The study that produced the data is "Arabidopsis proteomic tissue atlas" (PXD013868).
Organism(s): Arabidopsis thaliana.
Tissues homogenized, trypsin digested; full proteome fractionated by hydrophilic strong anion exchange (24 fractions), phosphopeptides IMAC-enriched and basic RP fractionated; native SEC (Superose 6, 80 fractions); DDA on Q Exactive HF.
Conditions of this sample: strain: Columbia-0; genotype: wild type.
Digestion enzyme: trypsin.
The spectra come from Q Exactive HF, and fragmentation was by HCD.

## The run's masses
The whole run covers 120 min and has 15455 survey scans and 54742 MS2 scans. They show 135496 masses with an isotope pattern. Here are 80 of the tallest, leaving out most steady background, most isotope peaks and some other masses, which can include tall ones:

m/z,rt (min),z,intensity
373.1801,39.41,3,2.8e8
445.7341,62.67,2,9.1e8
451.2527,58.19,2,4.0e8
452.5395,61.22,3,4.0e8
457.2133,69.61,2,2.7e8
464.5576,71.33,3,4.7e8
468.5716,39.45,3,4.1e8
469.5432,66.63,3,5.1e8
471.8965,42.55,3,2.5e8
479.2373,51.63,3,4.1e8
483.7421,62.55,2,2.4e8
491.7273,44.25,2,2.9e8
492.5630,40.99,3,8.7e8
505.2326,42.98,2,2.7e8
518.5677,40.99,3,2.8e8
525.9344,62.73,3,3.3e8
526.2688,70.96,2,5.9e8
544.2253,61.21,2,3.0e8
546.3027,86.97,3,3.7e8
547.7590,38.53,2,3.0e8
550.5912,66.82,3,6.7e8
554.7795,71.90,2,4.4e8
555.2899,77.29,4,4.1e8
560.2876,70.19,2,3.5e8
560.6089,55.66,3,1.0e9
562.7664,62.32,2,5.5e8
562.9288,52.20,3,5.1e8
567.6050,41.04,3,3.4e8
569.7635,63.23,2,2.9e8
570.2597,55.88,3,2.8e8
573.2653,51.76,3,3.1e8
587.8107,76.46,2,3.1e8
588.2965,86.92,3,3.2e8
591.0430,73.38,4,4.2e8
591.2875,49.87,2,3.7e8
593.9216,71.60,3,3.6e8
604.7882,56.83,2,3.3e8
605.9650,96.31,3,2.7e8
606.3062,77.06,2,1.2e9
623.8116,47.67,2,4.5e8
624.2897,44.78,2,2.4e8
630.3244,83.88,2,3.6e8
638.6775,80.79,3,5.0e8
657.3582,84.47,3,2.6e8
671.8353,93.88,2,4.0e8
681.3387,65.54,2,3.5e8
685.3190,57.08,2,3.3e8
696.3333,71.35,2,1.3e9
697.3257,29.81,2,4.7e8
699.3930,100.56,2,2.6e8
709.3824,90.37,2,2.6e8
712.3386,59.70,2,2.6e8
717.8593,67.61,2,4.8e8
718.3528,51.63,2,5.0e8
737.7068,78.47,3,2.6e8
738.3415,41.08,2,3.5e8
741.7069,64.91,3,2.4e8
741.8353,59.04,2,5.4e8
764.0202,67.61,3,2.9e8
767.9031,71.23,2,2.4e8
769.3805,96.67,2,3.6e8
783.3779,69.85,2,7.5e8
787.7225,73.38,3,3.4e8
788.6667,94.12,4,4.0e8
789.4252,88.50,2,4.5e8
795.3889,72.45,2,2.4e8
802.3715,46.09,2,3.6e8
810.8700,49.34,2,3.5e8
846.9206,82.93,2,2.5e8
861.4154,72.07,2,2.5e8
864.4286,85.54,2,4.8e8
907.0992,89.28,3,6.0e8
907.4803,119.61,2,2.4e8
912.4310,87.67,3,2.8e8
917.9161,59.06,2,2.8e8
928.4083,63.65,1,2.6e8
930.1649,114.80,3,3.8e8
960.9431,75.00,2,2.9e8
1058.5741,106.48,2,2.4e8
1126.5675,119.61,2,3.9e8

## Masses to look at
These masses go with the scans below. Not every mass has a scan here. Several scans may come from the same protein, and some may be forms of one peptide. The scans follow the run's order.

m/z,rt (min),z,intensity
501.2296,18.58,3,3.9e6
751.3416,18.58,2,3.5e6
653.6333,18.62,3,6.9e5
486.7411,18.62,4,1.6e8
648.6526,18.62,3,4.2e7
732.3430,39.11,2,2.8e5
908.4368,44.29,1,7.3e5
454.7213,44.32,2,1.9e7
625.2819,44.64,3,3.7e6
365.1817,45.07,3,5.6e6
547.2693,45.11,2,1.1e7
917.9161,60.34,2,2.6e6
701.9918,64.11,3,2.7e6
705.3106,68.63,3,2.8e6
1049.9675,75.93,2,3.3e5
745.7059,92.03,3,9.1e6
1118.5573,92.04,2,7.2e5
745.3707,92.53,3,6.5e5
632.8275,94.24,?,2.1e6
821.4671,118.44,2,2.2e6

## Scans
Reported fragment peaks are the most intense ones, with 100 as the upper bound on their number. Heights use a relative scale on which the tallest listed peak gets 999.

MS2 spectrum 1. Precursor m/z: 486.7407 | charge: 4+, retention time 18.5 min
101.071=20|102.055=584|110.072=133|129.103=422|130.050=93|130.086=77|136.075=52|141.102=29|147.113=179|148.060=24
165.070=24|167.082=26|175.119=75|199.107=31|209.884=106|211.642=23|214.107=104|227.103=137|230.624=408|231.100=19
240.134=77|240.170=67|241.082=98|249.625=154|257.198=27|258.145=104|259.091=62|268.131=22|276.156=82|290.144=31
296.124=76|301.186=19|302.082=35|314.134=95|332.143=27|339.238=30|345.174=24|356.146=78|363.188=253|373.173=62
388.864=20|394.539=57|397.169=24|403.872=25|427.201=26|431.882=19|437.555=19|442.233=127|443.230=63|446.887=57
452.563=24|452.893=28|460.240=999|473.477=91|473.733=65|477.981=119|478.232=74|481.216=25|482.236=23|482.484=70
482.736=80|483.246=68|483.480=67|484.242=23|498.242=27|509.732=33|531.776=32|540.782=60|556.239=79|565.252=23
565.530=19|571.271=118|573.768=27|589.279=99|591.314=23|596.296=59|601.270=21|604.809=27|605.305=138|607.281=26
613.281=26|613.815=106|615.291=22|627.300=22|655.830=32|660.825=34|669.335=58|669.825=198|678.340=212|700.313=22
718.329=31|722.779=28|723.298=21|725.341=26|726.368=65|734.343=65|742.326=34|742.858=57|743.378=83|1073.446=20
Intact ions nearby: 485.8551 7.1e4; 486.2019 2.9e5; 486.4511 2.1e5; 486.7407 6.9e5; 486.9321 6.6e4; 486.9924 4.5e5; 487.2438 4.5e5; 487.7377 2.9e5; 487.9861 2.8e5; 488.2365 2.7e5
Peaks accounted for: imm. E at 102.06, b2^2 at 129.10, y1-NH3 at 130.09, y1 at 147.11, int PE-CO at 199.11, int PE at 227.10, y4^2 at 230.62, int EE-CO at 231.10, b2-NH3 at 240.17, int EE-H2O at 241.08, b2 at 257.20, y2-H2O at 258.15, int EE at 259.09, y2 at 276.16, int EPS-H2O at 296.12, int EPS at 314.13, b3-NH3 at 339.24, y3-H2O at 345.17, int PEE at 356.15, y3 at 363.19, y4-H2O at 442.23, b11^3 at 452.56, b11^3 13C at 452.89, y4 at 460.24, prec-H2O^4 at 482.24, prec-NH3^4 at 482.48, prec-NH3^4 13C at 482.74, int EEKP at 484.24, b9-NH3^2 at 540.78, y5-H2O at 571.27, y5 at 589.28, b10-H2O^2 at 604.81, b10-NH3^2 at 605.31, b10^2 at 613.82, b11-H2O^2 at 669.34, b11-NH3^2 at 669.83, b11^2 at 678.34, y6-H2O at 700.31, y6 at 718.33, b6-NH3 at 726.37, b12-NH3^2 at 734.34, b12^2 at 742.86
Rank 1: KKVEEEKPEEEEPSEK (99%)

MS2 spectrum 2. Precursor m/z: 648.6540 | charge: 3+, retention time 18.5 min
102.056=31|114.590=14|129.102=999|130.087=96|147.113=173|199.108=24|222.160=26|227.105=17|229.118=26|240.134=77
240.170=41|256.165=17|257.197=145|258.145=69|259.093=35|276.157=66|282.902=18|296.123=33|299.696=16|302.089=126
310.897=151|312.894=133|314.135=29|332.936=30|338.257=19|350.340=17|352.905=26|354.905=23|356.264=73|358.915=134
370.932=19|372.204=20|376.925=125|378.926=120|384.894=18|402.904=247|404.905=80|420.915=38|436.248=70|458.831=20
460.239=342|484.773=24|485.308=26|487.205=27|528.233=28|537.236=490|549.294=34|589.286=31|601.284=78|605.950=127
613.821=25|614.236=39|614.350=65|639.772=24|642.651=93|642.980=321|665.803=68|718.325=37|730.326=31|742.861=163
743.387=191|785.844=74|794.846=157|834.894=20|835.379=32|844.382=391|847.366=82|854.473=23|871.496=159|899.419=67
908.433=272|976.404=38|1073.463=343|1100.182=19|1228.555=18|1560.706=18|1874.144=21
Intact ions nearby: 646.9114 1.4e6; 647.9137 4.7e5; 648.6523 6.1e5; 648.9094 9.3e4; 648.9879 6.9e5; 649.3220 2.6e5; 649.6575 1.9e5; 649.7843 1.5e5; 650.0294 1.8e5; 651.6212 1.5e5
The same neutral mass as scan 1, in a different charge state and at about the same time. Recurring here: that scan's b2^2, b10^2, b12^2, y1, y2, y4, y5 and y6.
Peaks accounted for: imm. E at 102.06, b2^2 at 129.10, y1-NH3 at 130.09, y1 at 147.11, int PE-CO at 199.11, int PE at 227.11, int VE at 229.12, b2-NH3 at 240.17, b2 at 257.20, y2-H2O at 258.15, int EE at 259.09, y2 at 276.16, int EPS-H2O at 296.12, int EPS at 314.14, b3-H2O at 338.26, b3 at 356.26, b6^2 at 372.20, b7^2 at 436.25, y4 at 460.24, b8^2 at 484.77, b4 at 485.31, int VEEE at 487.21, y9-H2O^2 at 528.23, y9^2 at 537.24, b9^2 at 549.29, y5 at 589.29, y10^2 at 601.28, y15^3 at 605.95, b10^2 at 613.82, b5 at 614.35, prec-H2O^3 at 642.65, prec-NH3^3 at 642.98, y11^2 at 665.80, y6 at 718.33, y12^2 at 730.33, b12^2 at 742.86, b6 at 743.39, y13-H2O^2 at 785.84, y13^2 at 794.85, b14^2 at 834.89, y14-H2O^2 at 835.38, y14^2 at 844.38, y7 at 847.37, b7-NH3 at 854.47, b7 at 871.50, b15^2 at 899.42, y15^2 at 908.43, y8 at 976.40, y9 at 1073.46
Rank 1: KKVEEEKPEEEEPSEK (99%)

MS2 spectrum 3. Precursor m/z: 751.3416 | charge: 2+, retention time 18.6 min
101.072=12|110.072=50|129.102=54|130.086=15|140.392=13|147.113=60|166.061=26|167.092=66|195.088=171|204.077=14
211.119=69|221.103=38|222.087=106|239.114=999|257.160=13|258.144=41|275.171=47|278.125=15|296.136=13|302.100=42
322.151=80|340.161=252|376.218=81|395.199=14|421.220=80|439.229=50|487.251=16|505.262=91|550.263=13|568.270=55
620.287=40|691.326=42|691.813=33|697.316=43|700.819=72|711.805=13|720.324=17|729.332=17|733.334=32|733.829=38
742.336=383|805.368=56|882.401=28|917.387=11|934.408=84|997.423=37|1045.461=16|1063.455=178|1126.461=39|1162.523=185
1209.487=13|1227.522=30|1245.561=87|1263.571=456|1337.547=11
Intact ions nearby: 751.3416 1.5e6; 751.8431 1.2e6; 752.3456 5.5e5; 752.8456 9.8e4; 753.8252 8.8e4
Peaks accounted for: imm. Q at 101.07, imm. H at 110.07, y1-H2O at 129.10, y1-NH3 at 130.09, y1 at 147.11, a2 at 211.12, b2-H2O at 221.10, b2 at 239.11, y2-H2O at 257.16, y2-NH3 at 258.14, y2 at 275.17, b3-H2O at 322.15, b3 at 340.16, y3 at 376.22, b4-H2O at 421.22, b4 at 439.23, y4-H2O at 487.25, y4 at 505.26, b5-H2O at 550.26, b5 at 568.27, y5 at 620.29, y6 at 691.33, y12-H2O^2 at 691.81, b6 at 697.32, y12^2 at 700.82, prec-H2O^2 at 742.34, y7 at 805.37, b8 at 882.40, y8-NH3 at 917.39, y8 at 934.41, b9 at 997.42, y9 at 1063.46, b10 at 1126.46, y10 at 1162.52, b11 at 1227.52, y11-H2O at 1245.56, y11 at 1263.57, b12-H2O at 1337.55
Rank 1: THTVEENADETQK (99%)

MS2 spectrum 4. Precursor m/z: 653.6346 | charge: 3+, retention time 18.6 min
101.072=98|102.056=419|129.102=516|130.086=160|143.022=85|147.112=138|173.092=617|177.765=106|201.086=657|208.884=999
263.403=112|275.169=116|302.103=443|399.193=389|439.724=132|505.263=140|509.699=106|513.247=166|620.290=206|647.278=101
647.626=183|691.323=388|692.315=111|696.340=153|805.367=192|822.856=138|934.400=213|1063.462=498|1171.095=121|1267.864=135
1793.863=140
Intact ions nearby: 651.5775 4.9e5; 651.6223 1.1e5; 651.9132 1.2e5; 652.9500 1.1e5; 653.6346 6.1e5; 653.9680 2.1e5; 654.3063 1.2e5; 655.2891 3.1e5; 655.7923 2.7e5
Against scan 3, the neutral mass is about 457.21 Da heavier. The peaks in common include that scan's y1, y2, y4, y5, y6, y7, y8 and y9. Shifted by that mass: that scan's b2 to 696.34 (b6 here).
Peaks accounted for: imm. Q at 101.07, imm. E at 102.06, y1-H2O at 129.10, y1-NH3 at 130.09, y1 at 147.11, a2 at 173.09, b2 at 201.09, y2 at 275.17, b7^2 at 399.19, b8-H2O^2 at 439.72, y4 at 505.26, b9^2 at 513.25, y5 at 620.29, prec-H2O^3 at 647.63, y6 at 691.32, y12-NH3^2 at 692.32, b6 at 696.34, y7 at 805.37, y8 at 934.40, y9 at 1063.46
Rank 1: AEEKTHTVEENADETQK (99%)

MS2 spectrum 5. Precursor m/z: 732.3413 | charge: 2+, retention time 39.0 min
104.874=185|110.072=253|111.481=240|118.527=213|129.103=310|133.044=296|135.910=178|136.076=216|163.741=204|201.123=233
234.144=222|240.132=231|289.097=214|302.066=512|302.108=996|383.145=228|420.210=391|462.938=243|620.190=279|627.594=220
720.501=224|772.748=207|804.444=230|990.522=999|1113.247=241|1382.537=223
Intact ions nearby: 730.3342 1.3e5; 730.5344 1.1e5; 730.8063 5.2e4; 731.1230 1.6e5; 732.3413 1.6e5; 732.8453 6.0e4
Peaks accounted for: y1-H2O at 129.10, imm. C(cam) at 133.04, y2 at 234.14, y4 at 420.21, y8 at 804.44, y10 at 990.52
Rank 1: ANC[Carbamidomethyl]QGETLAVADSK (85%)

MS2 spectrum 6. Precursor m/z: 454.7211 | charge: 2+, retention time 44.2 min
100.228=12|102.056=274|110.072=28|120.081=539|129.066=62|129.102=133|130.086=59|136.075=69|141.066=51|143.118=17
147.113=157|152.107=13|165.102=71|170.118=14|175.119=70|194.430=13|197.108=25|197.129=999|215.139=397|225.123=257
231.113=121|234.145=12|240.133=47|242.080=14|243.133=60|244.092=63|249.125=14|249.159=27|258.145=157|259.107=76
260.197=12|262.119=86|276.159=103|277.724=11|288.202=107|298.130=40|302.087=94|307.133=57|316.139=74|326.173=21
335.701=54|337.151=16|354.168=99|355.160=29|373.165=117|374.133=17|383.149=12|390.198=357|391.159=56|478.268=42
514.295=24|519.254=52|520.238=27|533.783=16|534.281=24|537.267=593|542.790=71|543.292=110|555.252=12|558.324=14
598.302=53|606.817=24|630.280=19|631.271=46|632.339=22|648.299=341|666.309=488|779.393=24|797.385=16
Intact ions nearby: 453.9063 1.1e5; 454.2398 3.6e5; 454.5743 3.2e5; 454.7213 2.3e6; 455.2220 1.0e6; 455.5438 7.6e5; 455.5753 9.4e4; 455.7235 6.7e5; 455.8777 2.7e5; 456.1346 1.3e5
Peaks accounted for: a1 at 102.06, imm. F at 120.08, y1-H2O at 129.10, y1-NH3 at 130.09, y1 at 147.11, a2 at 215.14, b2-H2O at 225.12, b2 at 243.13, int NE at 244.09, y2-H2O at 258.15, int FN at 262.12, y2 at 276.16, b3-H2O at 354.17, y3 at 390.20, int EFN at 391.16, y4-H2O at 519.25, y4-NH3 at 520.24, y4 at 537.27, y5-H2O at 648.30, y5 at 666.31, y6 at 779.39
Rank 1: ELEFNEK (99%)

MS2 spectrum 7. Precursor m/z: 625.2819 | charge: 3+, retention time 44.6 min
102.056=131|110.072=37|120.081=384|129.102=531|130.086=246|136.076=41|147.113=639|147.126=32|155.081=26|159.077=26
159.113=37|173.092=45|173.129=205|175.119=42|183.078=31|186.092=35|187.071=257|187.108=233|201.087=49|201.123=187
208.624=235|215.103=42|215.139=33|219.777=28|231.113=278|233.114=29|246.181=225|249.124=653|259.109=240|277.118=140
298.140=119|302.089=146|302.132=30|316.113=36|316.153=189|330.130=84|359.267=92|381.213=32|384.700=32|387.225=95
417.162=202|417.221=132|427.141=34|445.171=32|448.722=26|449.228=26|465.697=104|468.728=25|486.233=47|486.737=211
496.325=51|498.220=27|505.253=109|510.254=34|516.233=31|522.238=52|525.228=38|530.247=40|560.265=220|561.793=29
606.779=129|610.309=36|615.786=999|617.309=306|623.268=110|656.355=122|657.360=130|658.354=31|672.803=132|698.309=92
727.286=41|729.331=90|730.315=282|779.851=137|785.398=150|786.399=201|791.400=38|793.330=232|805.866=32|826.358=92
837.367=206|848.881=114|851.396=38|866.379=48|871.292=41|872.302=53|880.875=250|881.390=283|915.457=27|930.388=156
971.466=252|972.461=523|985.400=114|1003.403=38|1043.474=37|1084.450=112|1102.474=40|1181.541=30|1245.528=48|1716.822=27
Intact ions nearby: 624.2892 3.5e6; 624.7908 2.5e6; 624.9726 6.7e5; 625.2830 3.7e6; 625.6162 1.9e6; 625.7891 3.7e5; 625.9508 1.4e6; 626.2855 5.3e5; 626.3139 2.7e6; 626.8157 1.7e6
Peaks accounted for: imm. H at 110.07, a2 at 173.13, y1 at 175.12, b2 at 201.12, b3-H2O at 298.14, b3 at 316.15, int DVD at 330.13, int SDVD at 417.16, y3 at 417.22, y8^2 at 465.70, y9^2 at 522.24, b5 at 530.25, y11^2 at 623.27, y12^2 at 672.80, y7-CH4SO at 729.33, y13^2 at 730.32, y14^2 at 779.85, y7 at 793.33, y15^2 at 837.37, y16-CH4SO^2 at 848.88, y16^2 at 880.88, y8 at 930.39, y9 at 1043.47, y11 at 1245.53
Rank 1: ISDVDVSDIHGGM[Oxidation]DQNR (99%)
Likely co-fragmented peptide: EFGEEC[Carbamidomethyl]HLVK, charge 2, m/z 624.29; its peaks: y1 at 147.11, y2 at 246.18, b2 at 277.12, y3 at 359.27, y4 at 496.33, y5 at 656.36, y6 at 785.40, y8 at 971.47

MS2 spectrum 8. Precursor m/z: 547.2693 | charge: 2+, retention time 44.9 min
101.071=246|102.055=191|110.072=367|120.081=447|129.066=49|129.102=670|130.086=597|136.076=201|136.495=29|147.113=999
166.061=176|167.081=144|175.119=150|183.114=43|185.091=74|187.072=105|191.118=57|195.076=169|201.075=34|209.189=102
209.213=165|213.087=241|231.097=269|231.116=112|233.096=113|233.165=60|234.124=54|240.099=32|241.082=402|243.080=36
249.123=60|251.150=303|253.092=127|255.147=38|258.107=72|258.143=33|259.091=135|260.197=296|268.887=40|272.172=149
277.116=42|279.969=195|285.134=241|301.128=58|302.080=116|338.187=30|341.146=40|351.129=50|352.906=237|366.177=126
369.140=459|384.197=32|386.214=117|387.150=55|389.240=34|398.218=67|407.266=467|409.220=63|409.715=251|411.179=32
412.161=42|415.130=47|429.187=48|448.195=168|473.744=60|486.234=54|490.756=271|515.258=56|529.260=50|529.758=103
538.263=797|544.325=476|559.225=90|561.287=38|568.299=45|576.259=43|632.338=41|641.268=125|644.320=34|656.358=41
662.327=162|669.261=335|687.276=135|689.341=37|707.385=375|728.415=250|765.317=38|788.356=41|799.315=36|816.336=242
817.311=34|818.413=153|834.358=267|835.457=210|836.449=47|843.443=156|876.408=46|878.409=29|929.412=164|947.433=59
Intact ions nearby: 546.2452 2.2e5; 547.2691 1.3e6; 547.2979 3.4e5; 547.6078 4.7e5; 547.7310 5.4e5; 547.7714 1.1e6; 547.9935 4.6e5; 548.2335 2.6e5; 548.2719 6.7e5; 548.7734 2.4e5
Peaks accounted for: imm. Q at 101.07, a1 at 102.06, imm. H at 110.07, imm. F at 120.08, y1-H2O at 129.10, y1-NH3 at 130.09, imm. Y at 136.08, y1 at 147.11, a2 at 231.10, int EQ-H2O at 240.10, b2-H2O at 241.08, int EQ at 258.11, b2 at 259.09, y2 at 260.20, int HF at 285.13, int YH at 301.13, b3-H2O at 369.14, b3 at 387.15, int HFI at 398.22, y3 at 407.27, y6-NH3^2 at 409.72, int QYH at 429.19, int YHF at 448.20, y7-H2O^2 at 473.74, prec-H2O^2 at 538.26, y4 at 544.33, int QYHF at 576.26, b5-H2O at 669.26, b5 at 687.28, y5 at 707.39, b6-H2O at 816.34, b6-NH3 at 817.31, y6-NH3 at 818.41, b6 at 834.36, y6 at 835.46, b7-H2O at 929.41, b7 at 947.43
Rank 1: EEQYHFIK (99%)
Likely co-fragmented peptide: IHDPELLEK, charge 2, m/z 547.30; its peaks: b2 at 251.15, b3 at 366.18, y3 at 389.24, y6 at 728.42, y7 at 843.44

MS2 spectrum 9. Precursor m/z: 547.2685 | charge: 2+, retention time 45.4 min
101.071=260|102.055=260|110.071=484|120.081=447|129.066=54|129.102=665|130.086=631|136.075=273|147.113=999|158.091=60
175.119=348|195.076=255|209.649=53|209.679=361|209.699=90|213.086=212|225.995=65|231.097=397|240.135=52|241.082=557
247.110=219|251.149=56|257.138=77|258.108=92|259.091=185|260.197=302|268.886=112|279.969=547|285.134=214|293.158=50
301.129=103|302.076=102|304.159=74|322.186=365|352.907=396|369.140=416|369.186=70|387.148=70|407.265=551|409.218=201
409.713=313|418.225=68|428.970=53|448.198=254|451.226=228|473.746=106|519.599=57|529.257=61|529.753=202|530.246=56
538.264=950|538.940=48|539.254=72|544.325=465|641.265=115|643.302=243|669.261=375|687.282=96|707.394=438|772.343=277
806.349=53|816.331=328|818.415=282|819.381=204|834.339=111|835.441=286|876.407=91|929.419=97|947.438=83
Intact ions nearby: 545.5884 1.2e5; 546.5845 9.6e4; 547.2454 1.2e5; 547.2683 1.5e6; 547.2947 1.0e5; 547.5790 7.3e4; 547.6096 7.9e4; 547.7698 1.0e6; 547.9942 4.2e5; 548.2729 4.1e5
The same precursor as scan 8. The peaks in common include scan 8's b6, b7, y1, y2, y3, y4, y5 and y6.
Peaks accounted for: imm. Q at 101.07, a1 at 102.06, imm. H at 110.07, imm. F at 120.08, y1-H2O at 129.10, y1-NH3 at 130.09, imm. Y at 136.08, y1 at 147.11, a2 at 231.10, b2-H2O at 241.08, int HF-CO at 257.14, int EQ at 258.11, b2 at 259.09, y2 at 260.20, int HF at 285.13, int YH at 301.13, b3-H2O at 369.14, b3 at 387.15, y3 at 407.27, y6-NH3^2 at 409.71, y6^2 at 418.23, int YHF at 448.20, y7-H2O^2 at 473.75, prec-H2O^2 at 538.26, y4 at 544.33, b5-H2O at 669.26, b5 at 687.28, y5 at 707.39, a6 at 806.35, b6-H2O at 816.33, y6-NH3 at 818.42, b6 at 834.34, y6 at 835.44, b7-H2O at 929.42, b7 at 947.44
Rank 1: EEQYHFIK (99%)

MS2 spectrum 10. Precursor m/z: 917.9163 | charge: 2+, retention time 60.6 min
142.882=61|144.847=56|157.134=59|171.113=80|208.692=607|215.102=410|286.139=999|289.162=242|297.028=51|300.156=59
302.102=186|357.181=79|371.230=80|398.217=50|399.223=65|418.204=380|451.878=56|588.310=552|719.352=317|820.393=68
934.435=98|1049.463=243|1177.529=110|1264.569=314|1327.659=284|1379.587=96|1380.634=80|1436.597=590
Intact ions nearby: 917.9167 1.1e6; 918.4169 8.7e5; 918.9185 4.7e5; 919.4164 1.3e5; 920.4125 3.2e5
Peaks accounted for: int LG at 171.11, b2 at 215.10, b3 at 286.14, y2 at 289.16, int DAL at 300.16, a4 at 371.23, b4 at 399.22, y3 at 418.20, y5 at 588.31, y6 at 719.35, y7 at 820.39, y8 at 934.44, y9 at 1049.46, y10 at 1177.53, y11 at 1264.57, y12 at 1379.59, y13 at 1436.60
Rank 1: VDALGDSQDNTMGLENR (99%)

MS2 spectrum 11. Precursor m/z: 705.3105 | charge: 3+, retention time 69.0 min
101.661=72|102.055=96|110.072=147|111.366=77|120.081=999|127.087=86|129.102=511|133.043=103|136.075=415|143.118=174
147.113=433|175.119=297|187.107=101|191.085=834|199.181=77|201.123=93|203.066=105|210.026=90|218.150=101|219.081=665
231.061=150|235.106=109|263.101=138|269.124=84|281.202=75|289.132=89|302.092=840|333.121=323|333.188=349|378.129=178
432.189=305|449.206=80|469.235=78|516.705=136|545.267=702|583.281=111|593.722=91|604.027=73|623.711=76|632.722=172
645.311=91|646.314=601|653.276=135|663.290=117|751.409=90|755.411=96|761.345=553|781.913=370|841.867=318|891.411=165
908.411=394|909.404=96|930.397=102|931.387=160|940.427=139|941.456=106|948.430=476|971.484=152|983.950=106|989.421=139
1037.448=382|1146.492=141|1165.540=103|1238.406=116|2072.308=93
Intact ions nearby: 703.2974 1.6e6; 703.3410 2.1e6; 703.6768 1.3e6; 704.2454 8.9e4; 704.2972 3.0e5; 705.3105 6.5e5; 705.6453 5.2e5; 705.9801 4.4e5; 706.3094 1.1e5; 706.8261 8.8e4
Peaks accounted for: imm. E at 102.06, imm. F at 120.08, imm. C(cam) at 133.04, y1 at 175.12, a2 at 191.09, int DS at 203.07, b2 at 219.08, int FD-CO at 235.11, int FD at 263.10, b3-CH4SO at 269.12, int C[Carbamidomethyl]K at 289.13, b3 at 333.12, y3 at 333.19, b4 at 432.19, y5 at 545.27, y10^2 at 583.28, y6 at 646.31, y11^2 at 663.29, y7 at 761.35, y14^2 at 841.87, y15^2 at 891.41, y8 at 908.41, y16^2 at 948.43, y17^2 at 983.95, y9 at 1037.45, y10 at 1165.54
Rank 1: M[Oxidation]ANVEDLC[Carbamidomethyl]KEFDTPDSAR (99%)

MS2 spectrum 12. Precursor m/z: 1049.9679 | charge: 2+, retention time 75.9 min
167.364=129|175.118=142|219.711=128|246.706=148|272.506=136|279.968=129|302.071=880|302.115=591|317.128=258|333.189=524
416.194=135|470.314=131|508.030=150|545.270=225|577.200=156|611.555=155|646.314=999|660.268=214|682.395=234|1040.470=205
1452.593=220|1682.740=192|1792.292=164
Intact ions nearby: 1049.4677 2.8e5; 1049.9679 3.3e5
Peaks accounted for: y1 at 175.12, b3 at 317.13, y3 at 333.19, b4 at 416.19, y5 at 545.27, y6 at 646.31, b6 at 660.27, prec-H2O^2 at 1040.47, b12 at 1452.59, y14 at 1682.74
Rank 1: MANVEDLC[Carbamidomethyl]KEFDTPDSAR picked at isotope +1 (90%)

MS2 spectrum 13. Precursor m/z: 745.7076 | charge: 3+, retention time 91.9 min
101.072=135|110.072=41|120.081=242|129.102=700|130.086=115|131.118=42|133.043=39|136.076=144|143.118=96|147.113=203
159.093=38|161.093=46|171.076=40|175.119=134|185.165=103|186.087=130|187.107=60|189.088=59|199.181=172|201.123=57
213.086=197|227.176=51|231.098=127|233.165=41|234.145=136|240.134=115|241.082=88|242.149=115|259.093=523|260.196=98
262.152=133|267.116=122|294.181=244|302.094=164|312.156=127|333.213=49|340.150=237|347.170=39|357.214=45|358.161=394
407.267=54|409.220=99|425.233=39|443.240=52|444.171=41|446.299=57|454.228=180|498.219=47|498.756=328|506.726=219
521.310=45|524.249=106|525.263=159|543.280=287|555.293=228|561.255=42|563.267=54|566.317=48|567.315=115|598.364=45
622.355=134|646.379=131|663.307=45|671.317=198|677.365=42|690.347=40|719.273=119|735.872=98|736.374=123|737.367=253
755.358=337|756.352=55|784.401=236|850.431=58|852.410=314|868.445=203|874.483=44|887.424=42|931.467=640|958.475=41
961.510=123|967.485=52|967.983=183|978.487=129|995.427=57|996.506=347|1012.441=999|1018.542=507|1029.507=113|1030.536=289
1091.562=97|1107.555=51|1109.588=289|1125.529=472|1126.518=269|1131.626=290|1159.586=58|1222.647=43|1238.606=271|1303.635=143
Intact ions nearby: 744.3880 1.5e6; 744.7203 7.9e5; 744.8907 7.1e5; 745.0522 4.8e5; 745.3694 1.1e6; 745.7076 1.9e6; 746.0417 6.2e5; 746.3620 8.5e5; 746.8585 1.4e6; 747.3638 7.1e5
Peaks accounted for: imm. Q at 101.07, imm. F at 120.08, y1-H2O at 129.10, y1-NH3 at 130.09, imm. C(cam) at 133.04, y1 at 147.11, b2-H2O at 240.13, y2 at 294.18, b6-NH3^2 at 312.16, b3 at 357.21, y3 at 407.27, int PDIQ at 454.23, y8-NH3^2 at 498.22, b9^2 at 498.76, y8^2 at 506.73, y4 at 521.31, b5-H2O at 525.26, b5 at 543.28, b10^2 at 555.29, y9^2 at 563.27, int PDIQL at 567.32, y5 at 622.36, b7 at 755.36, b8-H2O at 850.43, y7 at 852.41, b8 at 868.45, b9-H2O at 978.49, y8-NH3 at 995.43, b9 at 996.51, y8 at 1012.44, b10-H2O at 1091.56, b10 at 1109.59, y9 at 1125.53, y10 at 1238.61
Rank 1: EKVADPDIQLIC[Carbamidomethyl]DDTNIFK picked at isotope +1 (99%)

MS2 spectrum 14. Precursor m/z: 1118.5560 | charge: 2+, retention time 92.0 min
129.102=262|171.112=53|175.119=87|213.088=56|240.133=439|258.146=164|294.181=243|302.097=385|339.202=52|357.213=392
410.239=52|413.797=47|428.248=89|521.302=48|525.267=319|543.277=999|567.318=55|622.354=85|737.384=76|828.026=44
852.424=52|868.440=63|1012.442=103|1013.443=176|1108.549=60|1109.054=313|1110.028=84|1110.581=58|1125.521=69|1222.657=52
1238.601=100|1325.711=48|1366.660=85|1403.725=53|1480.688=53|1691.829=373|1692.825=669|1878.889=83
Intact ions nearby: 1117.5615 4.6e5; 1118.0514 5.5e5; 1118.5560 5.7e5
Peaks accounted for: y1-H2O at 129.10, int VA at 171.11, int DP at 213.09, b2-H2O at 240.13, b2 at 258.15, y2 at 294.18, b3-H2O at 339.20, b3 at 357.21, b4-H2O at 410.24, b4 at 428.25, y4 at 521.30, b5-H2O at 525.27, b5 at 543.28, y5 at 622.35, y6 at 737.38, y7 at 852.42, b8 at 868.44, y8 at 1012.44, y8 13C at 1013.44, prec-H2O^2 at 1108.55, prec-NH3^2 at 1109.05, y9 at 1125.52, b11 at 1222.66, y10 at 1238.60, y11 at 1366.66, b13-NH3 at 1480.69, y14 at 1691.83, y14 13C at 1692.83
Rank 1: EKVADPDIQLIC[Carbamidomethyl]DDTNIFK picked at isotope +2 (99%)

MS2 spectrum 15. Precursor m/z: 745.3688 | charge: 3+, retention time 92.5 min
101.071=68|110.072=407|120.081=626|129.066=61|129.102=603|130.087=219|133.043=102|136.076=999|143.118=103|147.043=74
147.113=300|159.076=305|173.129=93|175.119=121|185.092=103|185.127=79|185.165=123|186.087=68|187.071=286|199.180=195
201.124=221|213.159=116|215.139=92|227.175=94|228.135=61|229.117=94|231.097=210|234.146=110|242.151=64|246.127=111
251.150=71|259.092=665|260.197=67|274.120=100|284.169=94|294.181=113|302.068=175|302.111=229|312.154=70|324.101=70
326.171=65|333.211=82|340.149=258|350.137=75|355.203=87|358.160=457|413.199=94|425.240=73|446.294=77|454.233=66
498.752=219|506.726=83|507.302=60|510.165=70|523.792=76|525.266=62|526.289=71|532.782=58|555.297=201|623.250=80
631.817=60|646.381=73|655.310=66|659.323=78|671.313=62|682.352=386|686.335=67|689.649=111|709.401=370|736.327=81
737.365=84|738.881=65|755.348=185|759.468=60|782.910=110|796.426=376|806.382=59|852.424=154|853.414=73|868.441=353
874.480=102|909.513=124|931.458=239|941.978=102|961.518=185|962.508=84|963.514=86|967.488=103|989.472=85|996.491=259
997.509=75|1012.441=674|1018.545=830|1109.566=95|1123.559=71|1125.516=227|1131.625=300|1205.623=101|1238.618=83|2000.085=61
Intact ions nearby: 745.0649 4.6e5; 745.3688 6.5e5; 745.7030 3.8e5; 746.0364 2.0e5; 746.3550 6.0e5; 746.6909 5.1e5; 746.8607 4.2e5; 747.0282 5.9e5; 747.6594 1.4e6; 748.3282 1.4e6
Peaks accounted for: imm. Q at 101.07, imm. F at 120.08, y1-H2O at 129.10, y1-NH3 at 130.09, imm. C(cam) at 133.04, y1 at 147.11, y2 at 294.18, b6-NH3^2 at 312.15, int PDI at 326.17, int PDIQ at 454.23, b9^2 at 498.75, y8^2 at 506.73, b5-H2O at 525.27, b10^2 at 555.30, b7 at 755.35, y7 at 852.42, b8 at 868.44, b9 at 996.49, y8 at 1012.44, b10 at 1109.57, y9 at 1125.52, b11-NH3 at 1205.62, y10 at 1238.62
Rank 1: EKVADPDIQLIC[Carbamidomethyl]DDTNIFK (90%)

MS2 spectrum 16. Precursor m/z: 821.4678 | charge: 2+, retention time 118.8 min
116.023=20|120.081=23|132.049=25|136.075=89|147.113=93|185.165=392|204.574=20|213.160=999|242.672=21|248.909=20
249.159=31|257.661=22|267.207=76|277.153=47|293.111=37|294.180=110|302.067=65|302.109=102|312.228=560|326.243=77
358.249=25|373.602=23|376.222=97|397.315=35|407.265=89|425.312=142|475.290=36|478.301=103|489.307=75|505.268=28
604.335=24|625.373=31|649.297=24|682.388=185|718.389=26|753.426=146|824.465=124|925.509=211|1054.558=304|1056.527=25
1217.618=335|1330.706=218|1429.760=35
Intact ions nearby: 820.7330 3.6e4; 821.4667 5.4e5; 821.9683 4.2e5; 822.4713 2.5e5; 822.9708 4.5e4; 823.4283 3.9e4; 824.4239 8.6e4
Peaks accounted for: imm. F at 120.08, imm. Y at 136.08, y1 at 147.11, a2 at 185.17, b2 at 213.16, y2-NH3 at 277.15, int YE at 293.11, y2 at 294.18, b3 at 312.23, int LVL at 326.24, int VLY at 376.22, a4 at 397.32, y3 at 407.27, b4 at 425.31, y4 at 478.30, int LVLY at 489.31, int VLYE at 505.27, y5 at 625.37, y6 at 682.39, y7 at 753.43, y8 at 824.47, y9 at 925.51, y10 at 1054.56, y11 at 1217.62, y12 at 1330.71, y13 at 1429.76
Rank 1: VLVLYETAAGFALFK (99%)

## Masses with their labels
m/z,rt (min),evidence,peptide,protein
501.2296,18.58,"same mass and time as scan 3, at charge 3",THTVEENADETQK,RH51
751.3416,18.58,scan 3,THTVEENADETQK,RH51
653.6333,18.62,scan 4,AEEKTHTVEENADETQK,RH51
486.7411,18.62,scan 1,KKVEEEKPEEEEPSEK,NOP5-2
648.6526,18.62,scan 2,KKVEEEKPEEEEPSEK,NOP5-2
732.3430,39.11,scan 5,ANC[Carbamidomethyl]QGETLAVADSK,NOP5-2
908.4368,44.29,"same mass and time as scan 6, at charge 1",ELEFNEK,RH51
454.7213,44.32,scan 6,ELEFNEK,RH51
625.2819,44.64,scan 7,ISDVDVSDIHGGM[Oxidation]DQNR,RH51
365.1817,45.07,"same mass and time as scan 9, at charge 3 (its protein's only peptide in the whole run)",EEQYHFIK,EMB1187 (rests on one peptide)
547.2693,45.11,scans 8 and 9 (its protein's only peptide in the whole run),EEQYHFIK,EMB1187 (rests on one peptide)
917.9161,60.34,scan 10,VDALGDSQDNTMGLENR,NOP5-2
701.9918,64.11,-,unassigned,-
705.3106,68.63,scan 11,M[Oxidation]ANVEDLC[Carbamidomethyl]KEFDTPDSAR,NOP5-2
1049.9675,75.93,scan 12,MANVEDLC[Carbamidomethyl]KEFDTPDSAR picked at isotope +1,NOP5-2
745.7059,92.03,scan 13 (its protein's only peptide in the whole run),EKVADPDIQLIC[Carbamidomethyl]DDTNIFK picked at isotope +1,PEX4 (rests on one peptide)
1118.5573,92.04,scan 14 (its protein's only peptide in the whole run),EKVADPDIQLIC[Carbamidomethyl]DDTNIFK picked at isotope +2,PEX4 (rests on one peptide)
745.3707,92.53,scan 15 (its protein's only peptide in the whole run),EKVADPDIQLIC[Carbamidomethyl]DDTNIFK,PEX4 (rests on one peptide)
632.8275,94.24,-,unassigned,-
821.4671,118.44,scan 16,VLVLYETAAGFALFK,NOP5-2

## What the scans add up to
- Scans 1, 2, 5, 10, 11, 12 and 16: 5 peptides of Probable nucleolar protein 5-2 (NOP5-2, Q9MAB3). These scans cover residues 2-16, 23-40, 79-92, 371-387 and 464-479 of its 533 residues.
- Scans 3, 4, 6 and 7: 4 peptides of DEAD-box ATP-dependent RNA helicase 51 (RH51, Q9LIH9). These scans cover residues 30-46, 356-372 and 459-465 of its 568 residues.